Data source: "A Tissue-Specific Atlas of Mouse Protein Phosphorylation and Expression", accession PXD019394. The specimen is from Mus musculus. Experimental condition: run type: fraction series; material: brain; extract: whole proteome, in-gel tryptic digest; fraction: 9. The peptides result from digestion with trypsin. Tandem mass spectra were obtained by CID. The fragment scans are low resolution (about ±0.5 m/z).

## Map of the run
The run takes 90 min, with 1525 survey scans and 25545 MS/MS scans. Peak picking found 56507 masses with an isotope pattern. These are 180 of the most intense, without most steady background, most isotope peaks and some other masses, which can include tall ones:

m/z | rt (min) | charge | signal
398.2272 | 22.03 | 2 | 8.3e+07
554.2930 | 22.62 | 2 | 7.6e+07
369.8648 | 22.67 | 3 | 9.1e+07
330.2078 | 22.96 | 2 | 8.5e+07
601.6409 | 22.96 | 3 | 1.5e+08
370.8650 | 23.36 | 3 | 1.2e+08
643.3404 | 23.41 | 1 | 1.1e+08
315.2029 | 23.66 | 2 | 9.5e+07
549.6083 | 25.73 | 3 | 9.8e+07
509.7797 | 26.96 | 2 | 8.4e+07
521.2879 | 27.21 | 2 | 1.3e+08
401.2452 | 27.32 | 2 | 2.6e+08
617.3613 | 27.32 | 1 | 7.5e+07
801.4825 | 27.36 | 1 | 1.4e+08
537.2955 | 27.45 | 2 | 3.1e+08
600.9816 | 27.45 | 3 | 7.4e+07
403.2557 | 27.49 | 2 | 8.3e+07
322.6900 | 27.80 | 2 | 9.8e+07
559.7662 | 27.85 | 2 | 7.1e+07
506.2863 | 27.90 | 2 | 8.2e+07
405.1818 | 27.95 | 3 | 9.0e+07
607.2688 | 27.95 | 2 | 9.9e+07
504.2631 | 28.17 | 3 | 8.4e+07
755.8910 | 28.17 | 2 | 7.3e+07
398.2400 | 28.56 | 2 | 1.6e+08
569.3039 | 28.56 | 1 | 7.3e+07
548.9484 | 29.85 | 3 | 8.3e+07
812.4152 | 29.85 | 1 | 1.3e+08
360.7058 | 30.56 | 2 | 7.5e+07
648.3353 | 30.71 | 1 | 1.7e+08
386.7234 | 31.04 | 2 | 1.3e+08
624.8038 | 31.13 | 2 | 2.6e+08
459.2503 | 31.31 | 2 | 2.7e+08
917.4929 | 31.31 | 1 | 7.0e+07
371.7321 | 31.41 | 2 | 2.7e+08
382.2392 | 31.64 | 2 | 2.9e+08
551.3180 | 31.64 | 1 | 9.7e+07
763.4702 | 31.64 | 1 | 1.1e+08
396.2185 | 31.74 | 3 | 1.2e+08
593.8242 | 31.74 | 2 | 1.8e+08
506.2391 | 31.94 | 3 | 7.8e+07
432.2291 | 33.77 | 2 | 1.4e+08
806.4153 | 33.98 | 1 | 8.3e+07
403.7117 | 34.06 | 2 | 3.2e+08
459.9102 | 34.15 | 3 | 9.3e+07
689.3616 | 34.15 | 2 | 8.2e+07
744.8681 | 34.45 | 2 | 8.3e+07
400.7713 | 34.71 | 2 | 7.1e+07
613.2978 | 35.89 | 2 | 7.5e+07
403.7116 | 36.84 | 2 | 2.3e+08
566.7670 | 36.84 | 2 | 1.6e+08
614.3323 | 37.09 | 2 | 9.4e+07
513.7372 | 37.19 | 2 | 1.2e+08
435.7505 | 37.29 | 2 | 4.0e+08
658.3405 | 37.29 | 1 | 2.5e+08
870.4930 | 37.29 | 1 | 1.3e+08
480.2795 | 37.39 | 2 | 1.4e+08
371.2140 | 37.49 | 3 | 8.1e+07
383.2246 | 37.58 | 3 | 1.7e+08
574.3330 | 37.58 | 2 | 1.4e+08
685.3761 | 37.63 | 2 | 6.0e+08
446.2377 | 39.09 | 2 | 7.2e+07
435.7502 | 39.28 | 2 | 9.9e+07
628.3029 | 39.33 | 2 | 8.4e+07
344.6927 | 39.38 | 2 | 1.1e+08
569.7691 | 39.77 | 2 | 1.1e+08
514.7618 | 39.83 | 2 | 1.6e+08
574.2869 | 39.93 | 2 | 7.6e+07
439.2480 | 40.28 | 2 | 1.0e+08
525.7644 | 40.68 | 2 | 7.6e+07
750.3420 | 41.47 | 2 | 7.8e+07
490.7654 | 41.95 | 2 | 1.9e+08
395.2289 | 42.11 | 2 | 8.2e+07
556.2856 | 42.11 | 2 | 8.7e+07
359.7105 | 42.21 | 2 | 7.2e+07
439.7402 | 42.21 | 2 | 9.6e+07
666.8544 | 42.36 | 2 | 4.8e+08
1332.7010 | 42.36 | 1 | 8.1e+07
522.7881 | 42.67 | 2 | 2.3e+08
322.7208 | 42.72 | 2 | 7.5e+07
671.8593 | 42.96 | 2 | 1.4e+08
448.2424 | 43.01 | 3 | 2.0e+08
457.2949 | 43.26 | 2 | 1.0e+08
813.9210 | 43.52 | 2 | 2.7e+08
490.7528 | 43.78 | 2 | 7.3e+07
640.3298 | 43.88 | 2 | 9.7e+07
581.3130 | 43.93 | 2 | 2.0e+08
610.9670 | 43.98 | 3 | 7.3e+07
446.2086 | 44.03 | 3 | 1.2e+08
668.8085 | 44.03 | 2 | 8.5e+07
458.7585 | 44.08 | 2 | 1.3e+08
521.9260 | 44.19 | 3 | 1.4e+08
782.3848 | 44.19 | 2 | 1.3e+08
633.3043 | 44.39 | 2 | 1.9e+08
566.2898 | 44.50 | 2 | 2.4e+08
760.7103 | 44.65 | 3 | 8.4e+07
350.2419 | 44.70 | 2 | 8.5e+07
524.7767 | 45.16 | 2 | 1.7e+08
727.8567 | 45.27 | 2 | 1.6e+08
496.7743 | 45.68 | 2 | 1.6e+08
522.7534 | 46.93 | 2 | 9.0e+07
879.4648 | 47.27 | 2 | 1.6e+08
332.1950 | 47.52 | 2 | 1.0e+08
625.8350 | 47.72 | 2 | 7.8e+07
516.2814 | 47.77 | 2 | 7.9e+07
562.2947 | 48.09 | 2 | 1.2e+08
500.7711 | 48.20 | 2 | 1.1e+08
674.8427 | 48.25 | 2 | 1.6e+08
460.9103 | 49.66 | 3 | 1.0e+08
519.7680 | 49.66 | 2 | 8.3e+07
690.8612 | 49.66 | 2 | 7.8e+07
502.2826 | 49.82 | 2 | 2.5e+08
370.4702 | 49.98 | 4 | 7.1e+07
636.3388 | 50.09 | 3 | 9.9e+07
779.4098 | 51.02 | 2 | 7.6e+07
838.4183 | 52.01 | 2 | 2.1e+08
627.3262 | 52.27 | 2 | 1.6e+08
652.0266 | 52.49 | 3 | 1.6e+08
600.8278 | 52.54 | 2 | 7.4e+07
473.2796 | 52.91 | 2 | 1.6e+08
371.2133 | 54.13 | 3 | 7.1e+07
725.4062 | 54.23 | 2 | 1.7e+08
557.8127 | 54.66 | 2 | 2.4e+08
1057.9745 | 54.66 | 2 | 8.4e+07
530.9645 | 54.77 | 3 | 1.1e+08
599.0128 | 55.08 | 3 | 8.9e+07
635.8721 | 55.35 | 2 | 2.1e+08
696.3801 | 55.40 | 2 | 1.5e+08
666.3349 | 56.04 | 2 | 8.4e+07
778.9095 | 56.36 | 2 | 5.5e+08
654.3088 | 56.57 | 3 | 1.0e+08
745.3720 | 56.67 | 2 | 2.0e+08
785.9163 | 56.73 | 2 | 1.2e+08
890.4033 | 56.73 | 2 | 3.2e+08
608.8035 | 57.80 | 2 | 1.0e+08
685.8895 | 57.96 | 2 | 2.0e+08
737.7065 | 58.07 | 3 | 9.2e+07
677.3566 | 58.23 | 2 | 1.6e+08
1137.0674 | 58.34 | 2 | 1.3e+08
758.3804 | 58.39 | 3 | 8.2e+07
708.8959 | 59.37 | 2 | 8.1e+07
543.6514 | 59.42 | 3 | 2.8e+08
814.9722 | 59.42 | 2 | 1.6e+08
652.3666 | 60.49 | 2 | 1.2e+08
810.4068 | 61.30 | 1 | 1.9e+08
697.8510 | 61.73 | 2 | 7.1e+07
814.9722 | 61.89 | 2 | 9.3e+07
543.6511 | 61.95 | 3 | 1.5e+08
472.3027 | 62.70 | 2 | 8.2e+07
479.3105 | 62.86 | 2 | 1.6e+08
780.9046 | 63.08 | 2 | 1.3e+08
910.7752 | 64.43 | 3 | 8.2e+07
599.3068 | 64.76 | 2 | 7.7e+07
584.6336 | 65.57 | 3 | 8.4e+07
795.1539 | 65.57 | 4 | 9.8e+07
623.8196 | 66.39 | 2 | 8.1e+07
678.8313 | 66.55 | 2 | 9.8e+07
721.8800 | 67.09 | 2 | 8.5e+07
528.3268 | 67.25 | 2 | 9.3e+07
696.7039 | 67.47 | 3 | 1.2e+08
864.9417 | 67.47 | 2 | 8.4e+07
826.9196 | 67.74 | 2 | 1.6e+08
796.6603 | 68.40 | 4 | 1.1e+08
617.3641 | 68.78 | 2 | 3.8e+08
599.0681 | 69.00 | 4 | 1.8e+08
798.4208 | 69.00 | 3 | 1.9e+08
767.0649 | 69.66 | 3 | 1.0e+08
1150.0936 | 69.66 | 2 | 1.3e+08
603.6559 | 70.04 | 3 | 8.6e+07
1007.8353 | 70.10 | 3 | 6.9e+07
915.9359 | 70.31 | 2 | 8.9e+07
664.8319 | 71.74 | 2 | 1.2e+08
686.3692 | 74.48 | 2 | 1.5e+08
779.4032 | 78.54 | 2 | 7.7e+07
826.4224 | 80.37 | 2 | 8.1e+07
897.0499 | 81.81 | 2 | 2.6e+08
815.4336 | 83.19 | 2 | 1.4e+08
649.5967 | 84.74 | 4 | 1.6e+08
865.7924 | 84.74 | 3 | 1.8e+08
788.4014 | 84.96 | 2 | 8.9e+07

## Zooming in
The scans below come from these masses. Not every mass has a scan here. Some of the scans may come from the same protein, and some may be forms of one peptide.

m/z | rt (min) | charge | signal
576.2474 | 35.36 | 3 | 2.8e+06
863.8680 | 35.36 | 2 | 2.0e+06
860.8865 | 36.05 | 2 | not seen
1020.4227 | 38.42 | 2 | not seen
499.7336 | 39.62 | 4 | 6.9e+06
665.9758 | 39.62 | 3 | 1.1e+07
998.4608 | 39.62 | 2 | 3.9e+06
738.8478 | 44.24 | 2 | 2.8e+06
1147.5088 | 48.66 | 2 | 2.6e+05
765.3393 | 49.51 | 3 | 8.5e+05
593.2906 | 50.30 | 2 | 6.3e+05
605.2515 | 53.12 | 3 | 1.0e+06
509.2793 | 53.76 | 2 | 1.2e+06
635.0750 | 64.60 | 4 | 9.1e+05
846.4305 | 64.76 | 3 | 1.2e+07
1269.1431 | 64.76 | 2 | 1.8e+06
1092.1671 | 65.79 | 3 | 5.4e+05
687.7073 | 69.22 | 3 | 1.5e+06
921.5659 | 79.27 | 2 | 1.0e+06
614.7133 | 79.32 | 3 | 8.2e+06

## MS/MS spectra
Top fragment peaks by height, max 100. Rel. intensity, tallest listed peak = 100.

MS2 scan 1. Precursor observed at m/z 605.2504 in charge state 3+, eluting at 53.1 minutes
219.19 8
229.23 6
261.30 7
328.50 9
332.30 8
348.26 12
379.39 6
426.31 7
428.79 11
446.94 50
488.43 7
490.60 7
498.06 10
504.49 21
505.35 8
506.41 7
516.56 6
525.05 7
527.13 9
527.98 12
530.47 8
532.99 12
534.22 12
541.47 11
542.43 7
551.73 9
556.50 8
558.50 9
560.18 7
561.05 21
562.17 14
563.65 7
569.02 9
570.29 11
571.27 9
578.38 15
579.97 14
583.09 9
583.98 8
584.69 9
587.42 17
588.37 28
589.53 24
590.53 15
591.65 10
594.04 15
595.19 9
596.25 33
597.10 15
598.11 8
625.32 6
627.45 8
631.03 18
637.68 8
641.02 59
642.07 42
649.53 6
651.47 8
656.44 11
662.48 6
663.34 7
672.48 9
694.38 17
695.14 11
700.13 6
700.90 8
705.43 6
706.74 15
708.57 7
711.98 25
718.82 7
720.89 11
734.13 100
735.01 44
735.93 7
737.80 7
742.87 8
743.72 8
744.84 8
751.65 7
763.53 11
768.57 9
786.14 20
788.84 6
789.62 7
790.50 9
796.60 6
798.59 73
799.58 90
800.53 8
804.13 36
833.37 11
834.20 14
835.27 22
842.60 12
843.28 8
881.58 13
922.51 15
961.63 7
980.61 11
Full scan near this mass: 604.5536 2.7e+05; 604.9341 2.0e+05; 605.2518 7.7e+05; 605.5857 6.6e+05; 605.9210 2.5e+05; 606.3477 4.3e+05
Proposed sequence: FAEWC[Carbamidomethyl]LDYGEHGC[Propionamide]R, 65%
Protein: Glutathione S-transferase LANCL1 (Lancl1, O89112), if the peptide is right
Fragment assignments: 734.13 y11^2, 798.59 y12^2, 641.02 y10^2, 446.94 y7^2, 561.05 y9^2, 504.49 y8^2, 694.38 b5, 922.51 b7, 534.22 b4, 348.26 b3, 672.48 y5, 219.19 b2

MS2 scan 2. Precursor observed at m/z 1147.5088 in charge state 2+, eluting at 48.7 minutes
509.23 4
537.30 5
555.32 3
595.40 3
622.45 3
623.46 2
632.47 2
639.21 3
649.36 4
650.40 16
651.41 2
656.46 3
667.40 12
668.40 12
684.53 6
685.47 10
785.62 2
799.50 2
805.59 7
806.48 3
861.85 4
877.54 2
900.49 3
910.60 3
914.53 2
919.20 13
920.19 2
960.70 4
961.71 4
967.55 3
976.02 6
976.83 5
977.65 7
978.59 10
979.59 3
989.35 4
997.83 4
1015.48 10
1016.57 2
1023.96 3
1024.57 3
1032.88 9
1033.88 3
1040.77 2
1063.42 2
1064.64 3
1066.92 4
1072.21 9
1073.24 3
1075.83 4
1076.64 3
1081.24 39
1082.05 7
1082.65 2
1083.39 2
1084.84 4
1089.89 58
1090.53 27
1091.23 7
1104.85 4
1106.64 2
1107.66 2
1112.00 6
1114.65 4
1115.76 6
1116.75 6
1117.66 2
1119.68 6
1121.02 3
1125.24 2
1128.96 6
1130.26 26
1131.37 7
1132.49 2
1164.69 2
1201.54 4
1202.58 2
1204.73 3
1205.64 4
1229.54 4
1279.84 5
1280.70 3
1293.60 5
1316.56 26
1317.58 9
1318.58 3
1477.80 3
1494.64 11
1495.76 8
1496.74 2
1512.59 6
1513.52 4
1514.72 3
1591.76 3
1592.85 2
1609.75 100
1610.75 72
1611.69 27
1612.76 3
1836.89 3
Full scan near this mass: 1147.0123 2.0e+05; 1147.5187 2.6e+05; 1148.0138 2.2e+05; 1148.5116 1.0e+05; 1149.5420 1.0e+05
Proposed sequence: LNDN[Deamidated]GGLPPVSVDTEESHDSNP, 80%; else LN[Deamidated]DNGGLPPVSVDTEESHDSNP, 15%
Protein: Neuronal-specific septin-3 (Septin3, Q9Z1S5)
Fragment assignments under the best match: 1609.75 y15, 1610.75 y15 M+1, 1089.89 b21^2, 1081.24 b21-18^2, 1316.56 y12, 919.20 y18^2, 667.40 b7-18, 1494.64 y14-18, 978.59 b10, 685.47 b7, 1015.48 y9, 1317.58 y12 M+1, 1032.88 b20^2, 1495.76 y14-18 M+1, 1229.54 y11, 1836.89 y18, 656.46 y6, 1591.76 y15-18, 979.59 b10 M+1, 555.32 b6-17, 1592.85 y15-18 M+1, 1016.57 y9 M+1, 1164.69 b12, 914.53 y8

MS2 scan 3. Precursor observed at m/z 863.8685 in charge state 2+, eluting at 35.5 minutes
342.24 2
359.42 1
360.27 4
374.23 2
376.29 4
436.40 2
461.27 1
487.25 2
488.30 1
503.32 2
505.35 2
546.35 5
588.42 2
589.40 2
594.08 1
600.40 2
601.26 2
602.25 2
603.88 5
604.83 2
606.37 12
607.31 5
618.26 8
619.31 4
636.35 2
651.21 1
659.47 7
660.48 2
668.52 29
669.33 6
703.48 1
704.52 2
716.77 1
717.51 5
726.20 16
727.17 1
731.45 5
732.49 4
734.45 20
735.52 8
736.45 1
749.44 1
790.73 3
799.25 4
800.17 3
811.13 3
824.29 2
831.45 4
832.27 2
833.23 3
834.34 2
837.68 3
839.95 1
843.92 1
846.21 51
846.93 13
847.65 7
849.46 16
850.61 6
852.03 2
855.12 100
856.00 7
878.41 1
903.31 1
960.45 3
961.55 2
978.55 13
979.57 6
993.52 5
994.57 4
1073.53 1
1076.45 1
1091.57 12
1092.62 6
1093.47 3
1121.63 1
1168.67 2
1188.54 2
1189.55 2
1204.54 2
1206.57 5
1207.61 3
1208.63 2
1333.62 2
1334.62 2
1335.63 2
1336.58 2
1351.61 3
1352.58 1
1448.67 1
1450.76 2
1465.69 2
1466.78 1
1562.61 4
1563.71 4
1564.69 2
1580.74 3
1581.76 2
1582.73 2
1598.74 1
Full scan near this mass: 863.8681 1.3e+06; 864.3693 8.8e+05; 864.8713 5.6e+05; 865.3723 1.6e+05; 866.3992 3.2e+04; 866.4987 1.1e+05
Proposed sequence: EFDEDLEDKTENDK, 99%
Protein: Neuronal-specific septin-3 (Septin3, Q9Z1S5)
Fragment assignments: 855.12 precursor-18^2, 668.52 y11^2, 734.45 y6, 849.46 y7, 726.20 y12^2, 978.55 y8, 606.37 y5, 1091.57 y9, 618.26 b5-18, 735.52 y6 M+1, 979.57 y8 M+1, 850.61 y7 M+1, 1092.62 y9 M+1, 546.35 y9^2, 603.88 y10^2, 993.52 b8, 1206.57 y10, 731.45 b6-18, 607.31 y5 M+1, 376.29 y3, 1562.61 b13-18, 994.57 b8 M+1, 831.45 y7-18, 1207.61 y10 M+1, 1351.61 b11, 960.45 y8-18, 1334.62 b11-17, 374.23 b3-18, 505.35 y4, 588.42 y5-18, 1450.76 y12, 832.27 y7-18 M+1, 1188.54 y10-18, 1465.69 b12, 1352.58 b11 M+1, 1466.78 b12 M+1

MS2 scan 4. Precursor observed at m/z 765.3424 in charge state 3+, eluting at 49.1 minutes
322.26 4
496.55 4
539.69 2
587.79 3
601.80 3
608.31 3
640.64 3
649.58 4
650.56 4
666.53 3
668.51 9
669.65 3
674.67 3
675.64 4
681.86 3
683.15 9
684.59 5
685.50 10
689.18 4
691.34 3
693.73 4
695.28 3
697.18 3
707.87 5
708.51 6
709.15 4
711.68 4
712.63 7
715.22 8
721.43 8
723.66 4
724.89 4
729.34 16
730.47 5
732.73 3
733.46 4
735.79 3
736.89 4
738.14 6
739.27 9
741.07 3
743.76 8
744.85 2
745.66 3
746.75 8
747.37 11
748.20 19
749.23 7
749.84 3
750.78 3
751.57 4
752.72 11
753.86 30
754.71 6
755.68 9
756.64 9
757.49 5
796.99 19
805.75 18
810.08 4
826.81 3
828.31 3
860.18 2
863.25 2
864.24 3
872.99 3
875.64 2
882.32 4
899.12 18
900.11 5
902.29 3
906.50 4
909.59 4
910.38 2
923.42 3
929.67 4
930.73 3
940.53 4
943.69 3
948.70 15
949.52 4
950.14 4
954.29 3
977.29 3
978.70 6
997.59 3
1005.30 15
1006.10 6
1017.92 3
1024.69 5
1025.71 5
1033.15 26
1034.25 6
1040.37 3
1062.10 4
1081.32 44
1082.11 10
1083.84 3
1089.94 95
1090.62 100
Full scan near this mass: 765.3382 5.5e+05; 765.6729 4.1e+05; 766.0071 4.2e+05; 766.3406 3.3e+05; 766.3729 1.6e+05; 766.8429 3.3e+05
Proposed sequence: no reliable match

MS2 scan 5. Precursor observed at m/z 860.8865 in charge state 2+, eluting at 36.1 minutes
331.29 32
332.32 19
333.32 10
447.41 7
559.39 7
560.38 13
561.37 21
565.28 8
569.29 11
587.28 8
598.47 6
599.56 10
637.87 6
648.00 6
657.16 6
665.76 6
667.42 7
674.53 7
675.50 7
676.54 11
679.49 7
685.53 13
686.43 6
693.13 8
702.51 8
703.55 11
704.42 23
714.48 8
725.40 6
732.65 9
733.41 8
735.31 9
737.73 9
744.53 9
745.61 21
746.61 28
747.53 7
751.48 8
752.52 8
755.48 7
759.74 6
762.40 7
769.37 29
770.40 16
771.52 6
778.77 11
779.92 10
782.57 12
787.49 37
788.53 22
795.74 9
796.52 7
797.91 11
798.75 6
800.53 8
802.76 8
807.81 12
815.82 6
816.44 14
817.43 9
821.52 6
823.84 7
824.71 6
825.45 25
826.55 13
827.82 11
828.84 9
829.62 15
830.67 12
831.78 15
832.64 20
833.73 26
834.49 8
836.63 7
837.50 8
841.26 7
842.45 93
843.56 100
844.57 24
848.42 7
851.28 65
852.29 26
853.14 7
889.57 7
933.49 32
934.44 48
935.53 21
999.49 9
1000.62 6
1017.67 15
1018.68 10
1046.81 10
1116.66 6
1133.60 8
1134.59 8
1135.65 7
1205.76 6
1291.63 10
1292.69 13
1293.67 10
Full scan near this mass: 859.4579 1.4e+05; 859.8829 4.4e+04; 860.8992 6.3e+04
Proposed sequence: GQGSVSASITEGQQN[Deamidated]EQ, 35%; else GQGSVSASITEGQQNEQ[Deamidated], 30%
Protein: Protein SEC13 homolog (Sec13, Q9D1M0), if the peptide is right
Fragment assignments under the best match: 934.44 y8, 787.49 b9, 704.42 y6, 788.53 b9 M+1, 935.53 y8 M+1, 1017.67 b11, 816.44 y7-17, 1292.69 y12, 569.29 b7-18, 1018.68 b11 M+1, 1293.67 y12 M+1, 999.49 b11-18, 817.43 y7-17 M+1, 587.28 b7, 674.53 b8, 559.39 a7, 1116.66 y10-18, 1205.76 y11

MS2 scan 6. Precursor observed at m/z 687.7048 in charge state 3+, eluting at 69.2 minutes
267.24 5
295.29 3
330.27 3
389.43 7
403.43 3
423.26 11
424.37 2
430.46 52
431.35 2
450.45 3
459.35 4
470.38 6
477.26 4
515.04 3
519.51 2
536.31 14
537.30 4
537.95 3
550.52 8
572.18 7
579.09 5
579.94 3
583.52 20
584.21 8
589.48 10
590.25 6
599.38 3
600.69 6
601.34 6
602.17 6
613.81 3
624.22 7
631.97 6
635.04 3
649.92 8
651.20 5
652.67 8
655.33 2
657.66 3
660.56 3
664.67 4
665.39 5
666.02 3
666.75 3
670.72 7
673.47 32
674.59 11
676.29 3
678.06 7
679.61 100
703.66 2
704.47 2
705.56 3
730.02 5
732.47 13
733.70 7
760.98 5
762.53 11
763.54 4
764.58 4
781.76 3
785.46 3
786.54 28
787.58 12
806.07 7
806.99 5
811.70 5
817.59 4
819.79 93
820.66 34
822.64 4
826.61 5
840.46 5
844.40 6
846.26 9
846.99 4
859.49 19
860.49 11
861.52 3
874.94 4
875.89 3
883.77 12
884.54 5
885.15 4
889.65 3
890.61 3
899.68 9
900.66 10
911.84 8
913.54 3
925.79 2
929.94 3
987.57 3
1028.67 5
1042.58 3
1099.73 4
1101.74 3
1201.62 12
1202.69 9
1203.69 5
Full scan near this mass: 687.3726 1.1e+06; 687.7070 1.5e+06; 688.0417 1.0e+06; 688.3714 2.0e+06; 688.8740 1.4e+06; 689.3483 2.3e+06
Proposed sequence: FFQPVLKPMLPPDAFQGK picked at isotope +1, 30%
Protein: 2,4-dienoyl-CoA reductase [(3E)-enoyl-CoA-producing], mitochondrial (Decr1, Q9CQ62), if the peptide is right
Fragment assignments: 819.79 y15^2, 430.46 y8^2, 859.49 y8, 732.47 b6, 1201.62 b10, 883.77 y16^2, 762.53 y7 or y14-17^2, 423.26 b3, 589.48 y16^3, 1202.69 b10 M+1, 649.92 b11^2, 267.24 a2, 665.39 y6, 295.29 b2, 424.37 b3 M+1

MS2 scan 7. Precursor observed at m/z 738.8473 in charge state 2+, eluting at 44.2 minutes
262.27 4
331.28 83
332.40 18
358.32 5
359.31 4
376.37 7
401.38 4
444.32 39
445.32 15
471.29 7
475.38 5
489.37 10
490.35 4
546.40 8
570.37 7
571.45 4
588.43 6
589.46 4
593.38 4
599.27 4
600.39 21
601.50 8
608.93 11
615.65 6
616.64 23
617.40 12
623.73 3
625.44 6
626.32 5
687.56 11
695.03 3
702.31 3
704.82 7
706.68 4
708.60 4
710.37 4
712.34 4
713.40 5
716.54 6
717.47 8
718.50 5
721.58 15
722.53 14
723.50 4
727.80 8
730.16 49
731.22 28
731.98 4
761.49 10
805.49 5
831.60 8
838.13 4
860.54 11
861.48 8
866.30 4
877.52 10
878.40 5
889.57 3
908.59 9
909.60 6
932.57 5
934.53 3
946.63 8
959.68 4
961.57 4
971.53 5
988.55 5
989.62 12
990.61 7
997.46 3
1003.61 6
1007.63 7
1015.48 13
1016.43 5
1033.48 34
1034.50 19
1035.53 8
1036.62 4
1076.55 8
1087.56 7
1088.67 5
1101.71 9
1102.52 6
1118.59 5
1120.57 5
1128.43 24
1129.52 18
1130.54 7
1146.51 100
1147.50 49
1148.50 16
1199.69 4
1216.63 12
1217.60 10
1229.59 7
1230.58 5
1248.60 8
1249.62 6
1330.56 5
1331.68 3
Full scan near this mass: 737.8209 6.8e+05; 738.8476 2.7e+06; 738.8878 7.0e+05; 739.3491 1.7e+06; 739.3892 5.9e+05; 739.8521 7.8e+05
Proposed sequence: LDGDSEEMGVIPSK, 99%
Protein: Disks large homolog 2 (Dlg2, Q91XM9)
Fragment assignments: 1146.51 b11, 331.28 y3, 1147.50 b11 M+1, 730.16 precursor-18^2, 444.32 y4, 1033.48 b10, 600.39 y6, 1034.50 b10 M+1, 445.32 y4 M+1, 1015.48 b10-18, 989.62 y9, 860.54 y8, 877.52 b8, 601.50 y6 M+1, 1076.55 y10, 1248.60 y12, 990.61 y9 M+1, 1249.62 y12 M+1, 1016.43 b10-18 M+1, 878.40 b8 M+1, 971.53 y9-18, 1330.56 b13, 713.40 y7-18, 1118.59 a11, 599.27 b6-18, 1331.68 b13 M+1, 934.53 b9

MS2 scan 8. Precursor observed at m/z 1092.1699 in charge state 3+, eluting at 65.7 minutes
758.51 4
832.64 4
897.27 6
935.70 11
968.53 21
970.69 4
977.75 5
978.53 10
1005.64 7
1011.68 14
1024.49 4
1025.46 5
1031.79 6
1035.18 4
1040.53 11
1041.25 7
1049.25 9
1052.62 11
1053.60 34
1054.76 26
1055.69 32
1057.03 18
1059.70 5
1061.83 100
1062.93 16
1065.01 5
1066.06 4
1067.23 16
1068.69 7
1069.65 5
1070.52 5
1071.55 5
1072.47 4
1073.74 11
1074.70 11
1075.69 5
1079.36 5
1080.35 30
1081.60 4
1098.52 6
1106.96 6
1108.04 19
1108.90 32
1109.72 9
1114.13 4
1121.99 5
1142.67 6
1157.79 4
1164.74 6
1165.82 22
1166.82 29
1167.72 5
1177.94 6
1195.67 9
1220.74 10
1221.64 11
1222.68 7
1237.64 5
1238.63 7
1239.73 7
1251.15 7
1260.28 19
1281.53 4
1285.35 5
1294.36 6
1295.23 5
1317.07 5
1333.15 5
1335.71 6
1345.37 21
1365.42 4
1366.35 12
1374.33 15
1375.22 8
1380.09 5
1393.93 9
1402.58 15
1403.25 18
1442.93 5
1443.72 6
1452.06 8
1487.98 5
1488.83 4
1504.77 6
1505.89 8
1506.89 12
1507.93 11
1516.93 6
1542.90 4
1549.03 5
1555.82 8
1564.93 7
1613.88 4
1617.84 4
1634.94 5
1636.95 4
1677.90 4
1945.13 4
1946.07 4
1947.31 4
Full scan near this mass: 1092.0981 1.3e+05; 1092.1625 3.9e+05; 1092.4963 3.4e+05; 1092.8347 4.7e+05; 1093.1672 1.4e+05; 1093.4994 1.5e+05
Proposed sequence: ELEVN[Deamidated]GIEFYPQKEFDEDLEDKTENDK, 80%
Protein: Neuronal-specific septin-3 (Septin3, Q9Z1S5), if the peptide is right
Fragment assignments: 968.53 y24^3, 1345.37 y22^2, 1260.28 y20^2, 1402.58 y23^2 or b12-18, 1011.68 y25^3, 1040.53 y17^2, 935.70 y23^3, 978.53 y8, 1049.25 y26^3, 1195.67 y19^2 or b10, 1452.06 y24^2, 1516.93 y25^2, 1121.99 y18^2, 970.69 b16^2, 1677.90 b14, 1035.18 b17^2

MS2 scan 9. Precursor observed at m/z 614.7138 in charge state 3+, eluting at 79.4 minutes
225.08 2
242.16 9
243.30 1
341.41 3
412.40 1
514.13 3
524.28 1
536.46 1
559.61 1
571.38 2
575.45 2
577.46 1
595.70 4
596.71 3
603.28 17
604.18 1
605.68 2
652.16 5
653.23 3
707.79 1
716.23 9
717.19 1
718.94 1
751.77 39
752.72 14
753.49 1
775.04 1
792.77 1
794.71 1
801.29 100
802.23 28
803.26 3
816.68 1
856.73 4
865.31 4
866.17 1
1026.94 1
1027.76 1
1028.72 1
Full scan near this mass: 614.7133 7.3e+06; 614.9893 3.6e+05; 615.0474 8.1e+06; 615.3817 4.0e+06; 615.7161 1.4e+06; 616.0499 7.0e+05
Proposed sequence: LQVAQLYPIAIFIKPK, 99%
Protein: Disks large homolog 2 (Dlg2, Q91XM9)
Fragment assignments: 801.29 y14^2, 751.77 y13^2, 242.16 b2, 716.23 y12^2, 652.16 y11^2, 595.70 y10^2, 865.31 y15^2, 341.41 b3

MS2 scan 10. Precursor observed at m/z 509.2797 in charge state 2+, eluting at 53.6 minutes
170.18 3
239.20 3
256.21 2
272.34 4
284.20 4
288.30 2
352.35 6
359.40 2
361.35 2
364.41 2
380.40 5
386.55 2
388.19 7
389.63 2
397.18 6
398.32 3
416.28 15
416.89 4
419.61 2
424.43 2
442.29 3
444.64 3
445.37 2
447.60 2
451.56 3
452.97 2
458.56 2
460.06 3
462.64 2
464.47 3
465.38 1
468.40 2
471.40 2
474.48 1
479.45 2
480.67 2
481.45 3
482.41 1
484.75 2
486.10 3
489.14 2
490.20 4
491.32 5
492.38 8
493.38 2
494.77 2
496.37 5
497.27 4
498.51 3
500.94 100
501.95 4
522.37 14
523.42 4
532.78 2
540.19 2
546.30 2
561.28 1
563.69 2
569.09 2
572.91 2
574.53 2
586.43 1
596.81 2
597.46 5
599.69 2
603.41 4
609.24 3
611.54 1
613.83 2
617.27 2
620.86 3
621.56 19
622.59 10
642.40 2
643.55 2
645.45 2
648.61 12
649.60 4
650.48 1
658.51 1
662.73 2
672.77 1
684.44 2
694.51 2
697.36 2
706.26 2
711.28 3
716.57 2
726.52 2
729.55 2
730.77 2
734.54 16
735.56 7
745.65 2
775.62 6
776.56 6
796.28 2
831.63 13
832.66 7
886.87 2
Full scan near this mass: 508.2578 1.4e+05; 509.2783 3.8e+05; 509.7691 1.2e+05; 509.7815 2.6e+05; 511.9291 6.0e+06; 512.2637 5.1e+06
Proposed sequence: WPIVYSPR, 99%
Protein: Histone deacetylase 11 (Hdac11, Q91WA3)
Fragment assignments: 621.56 y5, 734.54 y6, 416.28 y7^2, 522.37 y4, 831.63 y7, 622.59 y5 M+1, 735.56 y6 M+1, 832.66 y7 M+1, 496.37 b4, 284.20 b2, 272.34 y2, 523.42 y4 M+1, 603.41 y5-18, 256.21 a2, 716.57 y6-18

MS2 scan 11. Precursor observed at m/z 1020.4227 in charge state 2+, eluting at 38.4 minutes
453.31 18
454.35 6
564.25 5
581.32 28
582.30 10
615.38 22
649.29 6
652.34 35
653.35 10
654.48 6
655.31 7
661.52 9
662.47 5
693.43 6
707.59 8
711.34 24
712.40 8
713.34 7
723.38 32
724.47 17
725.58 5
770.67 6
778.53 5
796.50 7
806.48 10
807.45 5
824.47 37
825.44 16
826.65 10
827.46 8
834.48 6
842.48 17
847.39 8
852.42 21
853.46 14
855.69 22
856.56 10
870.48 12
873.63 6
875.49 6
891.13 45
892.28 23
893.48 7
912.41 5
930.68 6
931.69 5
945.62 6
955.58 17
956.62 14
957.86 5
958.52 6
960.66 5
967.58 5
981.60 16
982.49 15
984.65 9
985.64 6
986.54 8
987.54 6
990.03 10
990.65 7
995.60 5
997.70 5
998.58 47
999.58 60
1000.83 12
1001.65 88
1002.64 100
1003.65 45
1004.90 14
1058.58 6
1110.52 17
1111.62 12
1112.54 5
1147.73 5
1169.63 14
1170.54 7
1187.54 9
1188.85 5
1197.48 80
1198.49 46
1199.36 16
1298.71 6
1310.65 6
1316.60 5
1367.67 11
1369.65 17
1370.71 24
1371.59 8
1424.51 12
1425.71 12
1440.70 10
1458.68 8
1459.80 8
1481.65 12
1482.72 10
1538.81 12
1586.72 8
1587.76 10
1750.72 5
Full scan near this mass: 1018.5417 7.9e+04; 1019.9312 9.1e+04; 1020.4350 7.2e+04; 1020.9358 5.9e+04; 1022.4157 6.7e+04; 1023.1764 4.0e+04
Proposed sequence: EEAGGGGGGGISEEEAAQYDR picked at isotope +1, 80%; else EEAGGGGGGGISEEEAAQ[Deamidated]YDR, 10%
Protein: SUMO-activating enzyme subunit 1 (Sae1, Q9R1T2)
Fragment assignments under the best match: 1197.48 y10, 1198.49 y10 M+1, 891.13 y19^2, 824.47 b11-18, 652.34 y5, 723.38 y6, 581.32 y4, 711.34 b10-18, 615.38 b8, 855.69 y18^2, 852.42 y7, 453.31 y3, 1110.52 y9, 724.47 y6 M+1, 842.48 b11, 1369.65 b16-18, 955.58 y20^2, 825.44 b11-18 M+1, 981.60 y8, 853.46 y7 M+1, 1111.62 y9 M+1, 1538.81 y15, 1481.65 y14, 1367.67 y12, 1482.72 y14 M+1, 653.35 y5 M+1, 582.30 y4 M+1, 1587.76 b18 M+1, 1440.70 b17-18, 1187.54 b14, 1459.80 b17 M+1, 1586.72 b18, 1458.68 b17, 712.40 b10-18 M+1, 1310.65 y11, 454.35 y3 M+1, 834.48 y7-18, 1058.58 b13, 1316.60 b15, 564.25 y4-17, 912.41 b12-17

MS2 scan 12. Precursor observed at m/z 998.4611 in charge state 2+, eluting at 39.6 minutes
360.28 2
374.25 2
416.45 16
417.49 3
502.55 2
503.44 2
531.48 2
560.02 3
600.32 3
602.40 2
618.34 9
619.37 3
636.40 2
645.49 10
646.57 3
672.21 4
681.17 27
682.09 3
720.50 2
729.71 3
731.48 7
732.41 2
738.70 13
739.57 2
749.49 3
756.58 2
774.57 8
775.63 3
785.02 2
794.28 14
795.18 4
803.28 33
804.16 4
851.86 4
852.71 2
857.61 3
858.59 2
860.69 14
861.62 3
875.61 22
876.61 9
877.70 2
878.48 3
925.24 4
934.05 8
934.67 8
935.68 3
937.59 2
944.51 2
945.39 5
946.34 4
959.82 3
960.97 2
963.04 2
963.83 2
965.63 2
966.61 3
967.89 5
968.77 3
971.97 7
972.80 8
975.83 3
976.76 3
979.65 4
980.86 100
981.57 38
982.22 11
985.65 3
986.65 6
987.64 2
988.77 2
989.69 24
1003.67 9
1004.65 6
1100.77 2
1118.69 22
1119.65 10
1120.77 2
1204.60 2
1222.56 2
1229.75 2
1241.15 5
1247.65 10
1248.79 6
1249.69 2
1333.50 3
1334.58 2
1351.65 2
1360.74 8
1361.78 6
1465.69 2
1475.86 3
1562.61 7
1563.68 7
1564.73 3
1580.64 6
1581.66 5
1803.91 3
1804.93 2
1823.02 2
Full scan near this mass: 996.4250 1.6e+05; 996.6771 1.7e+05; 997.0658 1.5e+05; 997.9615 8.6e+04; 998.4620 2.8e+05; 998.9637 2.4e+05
Relative to scan 3, the neutral mass is about 269.19 Da heavier. Shared peaks include that scan's b11 and b12. Shifted by that mass: that scan's y3 to 645.49 (y5 here), y4 to 774.57 (y6 here), y5 to 875.61 (y7 here), y6 to 1003.67 (y8 here), y7 to 1118.69 (y9 here).
Proposed sequence: EFDEDLEDKTENDKIR, 99%
Protein: Neuronal-specific septin-3 (Septin3, Q9Z1S5)
Fragment assignments: 803.28 y13^2, 681.17 y11^2, 989.69 precursor-18^2, 1118.69 y9, 875.61 y7, 416.45 y3, 794.28 y13-18^2, 860.69 y14^2, 738.70 y12^2, 645.49 y5, 1247.65 y10, 1119.65 y9 M+1, 618.34 b5-18, 1003.67 y8, 876.61 y7 M+1, 934.05 y15^2, 1360.74 y11, 774.57 y6, 731.48 b6-18, 1248.79 y10 M+1, 1361.78 y11 M+1, 1580.64 b13, 1004.65 y8 M+1, 986.65 y8-17, 1581.66 b13 M+1, 619.37 b5-18 M+1, 646.57 y5 M+1, 417.49 y3 M+1, 985.65 y8-18, 775.63 y6 M+1, 1803.91 b15-18, 560.02 y9^2, 749.49 b6, 1475.86 y12, 857.61 y7-18, 878.48 b7, 1351.65 b11, 1100.77 y9-18, 531.48 y4, 1229.75 y10-18, 636.40 b5, 1204.60 b10-18, 756.58 y6-18, 1465.69 b12, 1222.56 b10, 374.25 b3-18, 987.64 y8-17 M+1

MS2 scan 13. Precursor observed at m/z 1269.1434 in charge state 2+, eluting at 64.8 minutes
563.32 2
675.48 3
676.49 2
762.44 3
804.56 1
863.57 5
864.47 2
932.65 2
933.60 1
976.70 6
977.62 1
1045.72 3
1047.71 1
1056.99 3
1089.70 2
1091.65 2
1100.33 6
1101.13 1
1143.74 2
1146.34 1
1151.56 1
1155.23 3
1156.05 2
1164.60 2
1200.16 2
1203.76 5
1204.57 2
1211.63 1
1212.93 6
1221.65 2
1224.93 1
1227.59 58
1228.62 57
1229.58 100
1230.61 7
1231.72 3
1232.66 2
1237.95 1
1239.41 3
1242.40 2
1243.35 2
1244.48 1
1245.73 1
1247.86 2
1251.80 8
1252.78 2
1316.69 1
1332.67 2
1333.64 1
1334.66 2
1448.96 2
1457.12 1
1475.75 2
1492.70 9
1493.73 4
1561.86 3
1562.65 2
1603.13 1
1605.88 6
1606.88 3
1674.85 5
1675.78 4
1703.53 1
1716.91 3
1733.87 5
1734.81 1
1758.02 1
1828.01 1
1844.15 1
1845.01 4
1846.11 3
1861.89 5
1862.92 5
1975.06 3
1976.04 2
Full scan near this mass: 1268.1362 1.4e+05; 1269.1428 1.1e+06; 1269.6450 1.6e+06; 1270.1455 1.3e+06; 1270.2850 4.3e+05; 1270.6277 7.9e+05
Proposed sequence: IPQSHIQQIC[Carbamidomethyl]ENILTSGENLSR, 99%
Protein: Glutathione S-transferase LANCL1 (Lancl1, O89112)
Fragment assignments: 1492.70 y13, 1100.33 y19^2, 1605.88 y14, 976.70 y9, 1212.93 y21^2, 1203.76 y11, 1674.85 b14, 1861.89 y16, 1733.87 y15, 863.57 y8, 1675.78 b14 M+1, 1493.73 y13 M+1, 762.44 y7, 1561.86 b13, 1716.91 y15-17, 1975.06 y17, 1045.72 b9, 675.48 y6, 1606.88 y14 M+1, 932.65 b8, 1448.96 b12, 1976.04 y17 M+1, 1332.67 y12, 1204.57 y11 M+1, 864.47 y8 M+1, 977.62 y9 M+1, 1734.81 y15 M+1, 1333.64 y12 M+1, 933.60 b8 M+1

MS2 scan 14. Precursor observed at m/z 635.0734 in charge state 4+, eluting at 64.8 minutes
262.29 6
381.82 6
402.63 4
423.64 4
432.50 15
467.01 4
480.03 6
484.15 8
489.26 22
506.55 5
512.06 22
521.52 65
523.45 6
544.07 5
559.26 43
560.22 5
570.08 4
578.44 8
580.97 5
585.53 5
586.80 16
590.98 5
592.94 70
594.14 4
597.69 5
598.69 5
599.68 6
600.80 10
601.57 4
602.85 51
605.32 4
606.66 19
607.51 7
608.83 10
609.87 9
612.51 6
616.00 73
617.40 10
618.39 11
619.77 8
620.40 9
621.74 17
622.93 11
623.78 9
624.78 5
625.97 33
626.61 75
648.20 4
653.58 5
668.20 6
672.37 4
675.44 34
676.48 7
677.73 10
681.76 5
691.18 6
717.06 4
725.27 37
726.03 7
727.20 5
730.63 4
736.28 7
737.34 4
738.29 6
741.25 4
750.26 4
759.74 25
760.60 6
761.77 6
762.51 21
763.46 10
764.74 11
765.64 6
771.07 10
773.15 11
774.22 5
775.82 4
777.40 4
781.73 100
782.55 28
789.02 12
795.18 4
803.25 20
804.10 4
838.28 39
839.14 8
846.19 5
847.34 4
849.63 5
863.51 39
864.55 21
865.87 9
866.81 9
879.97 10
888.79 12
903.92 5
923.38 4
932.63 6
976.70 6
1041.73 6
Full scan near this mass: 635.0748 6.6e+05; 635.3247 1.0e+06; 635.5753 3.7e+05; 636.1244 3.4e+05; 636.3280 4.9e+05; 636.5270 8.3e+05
The same neutral mass as scan 13, at another charge and at about the same time. The peaks in common include that scan's b8, y6, y7, y8 and y9.
Proposed sequence: IPQSHIQQIC[Carbamidomethyl]ENILTSGENLSR, 99%
Protein: Glutathione S-transferase LANCL1 (Lancl1, O89112)
Fragment assignments: 781.73 b13^2, 838.28 b14^2, 863.51 y8, 725.27 b12^2, 675.44 y6, 489.26 y4, 864.55 y8 M+1, 762.51 y7, 432.50 y8^2, 888.79 b15^2, 618.39 y5, 763.46 y7 M+1, 262.29 y2, 932.63 b8, 976.70 y9

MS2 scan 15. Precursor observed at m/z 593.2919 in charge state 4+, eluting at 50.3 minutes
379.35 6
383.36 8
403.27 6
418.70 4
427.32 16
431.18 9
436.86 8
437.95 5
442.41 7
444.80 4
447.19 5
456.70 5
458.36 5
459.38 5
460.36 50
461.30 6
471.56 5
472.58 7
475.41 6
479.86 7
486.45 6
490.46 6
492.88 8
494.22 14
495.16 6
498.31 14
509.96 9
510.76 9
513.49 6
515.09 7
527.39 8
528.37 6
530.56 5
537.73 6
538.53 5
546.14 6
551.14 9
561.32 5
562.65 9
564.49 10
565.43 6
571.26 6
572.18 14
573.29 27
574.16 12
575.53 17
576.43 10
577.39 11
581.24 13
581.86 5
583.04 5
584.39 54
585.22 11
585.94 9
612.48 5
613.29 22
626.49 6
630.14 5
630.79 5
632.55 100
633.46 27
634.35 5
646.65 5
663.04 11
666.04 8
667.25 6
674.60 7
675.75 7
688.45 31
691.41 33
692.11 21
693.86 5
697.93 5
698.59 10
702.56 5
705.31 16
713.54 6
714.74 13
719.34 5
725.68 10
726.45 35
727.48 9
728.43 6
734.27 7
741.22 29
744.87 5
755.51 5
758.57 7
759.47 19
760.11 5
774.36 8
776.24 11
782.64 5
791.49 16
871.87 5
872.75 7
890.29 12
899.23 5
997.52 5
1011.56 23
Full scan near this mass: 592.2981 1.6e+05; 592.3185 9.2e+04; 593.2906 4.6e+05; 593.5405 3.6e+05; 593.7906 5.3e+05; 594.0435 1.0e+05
Proposed sequence: QESMPFAVVGSDKEYQVN[Deamidated]GKR, 90%
Protein: Neuronal-specific septin-3 (Septin3, Q9Z1S5)
Fragment assignments: 632.55 y17^3, 691.41 y12^2, 741.22 y13^2, 573.29 b5, 791.49 b7, 705.31 y19^3, 890.29 b8, 663.04 y11^2, 551.14 y15^3, 774.36 b7-17

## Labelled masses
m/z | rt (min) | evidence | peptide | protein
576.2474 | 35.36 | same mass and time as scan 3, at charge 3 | EFDEDLEDKTENDK | Septin3
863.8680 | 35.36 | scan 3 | EFDEDLEDKTENDK | Septin3
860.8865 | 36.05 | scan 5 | GQGSVSASITEGQQN[Deamidated]EQ (only a guess) | Sec13, if the peptide is right
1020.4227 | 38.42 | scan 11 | EEAGGGGGGGISEEEAAQYDR picked at isotope +1 (uncertain) | Sae1
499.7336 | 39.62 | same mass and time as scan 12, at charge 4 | EFDEDLEDKTENDKIR | Septin3
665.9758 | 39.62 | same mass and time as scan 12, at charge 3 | EFDEDLEDKTENDKIR | Septin3
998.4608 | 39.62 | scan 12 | EFDEDLEDKTENDKIR | Septin3
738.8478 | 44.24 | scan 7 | LDGDSEEMGVIPSK | Dlg2
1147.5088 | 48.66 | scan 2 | LNDN[Deamidated]GGLPPVSVDTEESHDSNP (site uncertain) | Septin3
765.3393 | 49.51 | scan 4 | unknown | -
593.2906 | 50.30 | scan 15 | QESMPFAVVGSDKEYQVN[Deamidated]GKR | Septin3
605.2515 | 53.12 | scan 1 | FAEWC[Carbamidomethyl]LDYGEHGC[Propionamide]R (uncertain) | Lancl1, if the peptide is right
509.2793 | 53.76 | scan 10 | WPIVYSPR | Hdac11
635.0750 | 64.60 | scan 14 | IPQSHIQQIC[Carbamidomethyl]ENILTSGENLSR | Lancl1
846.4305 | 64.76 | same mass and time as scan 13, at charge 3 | IPQSHIQQIC[Carbamidomethyl]ENILTSGENLSR | Lancl1
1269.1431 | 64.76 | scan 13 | IPQSHIQQIC[Carbamidomethyl]ENILTSGENLSR | Lancl1
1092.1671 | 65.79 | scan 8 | ELEVN[Deamidated]GIEFYPQKEFDEDLEDKTENDK (uncertain) | Septin3, if the peptide is right
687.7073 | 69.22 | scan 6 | FFQPVLKPMLPPDAFQGK picked at isotope +1 (only a guess) | Decr1, if the peptide is right
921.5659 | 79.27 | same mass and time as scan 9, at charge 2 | LQVAQLYPIAIFIKPK | Dlg2
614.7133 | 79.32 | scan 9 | LQVAQLYPIAIFIKPK | Dlg2

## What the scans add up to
- Scans 2, 3, 12 and 15: 4 peptides of Neuronal-specific septin-3 (Septin3, Q9Z1S5). These scans cover residues 240-276 and 329-350 of its 350 residues. Scan 8 may belong here too.
- Scans 7 and 9: 2 peptides of Disks large homolog 2 (Dlg2, Q91XM9). These scans cover residues 586-599 and 766-781 of its 852 residues.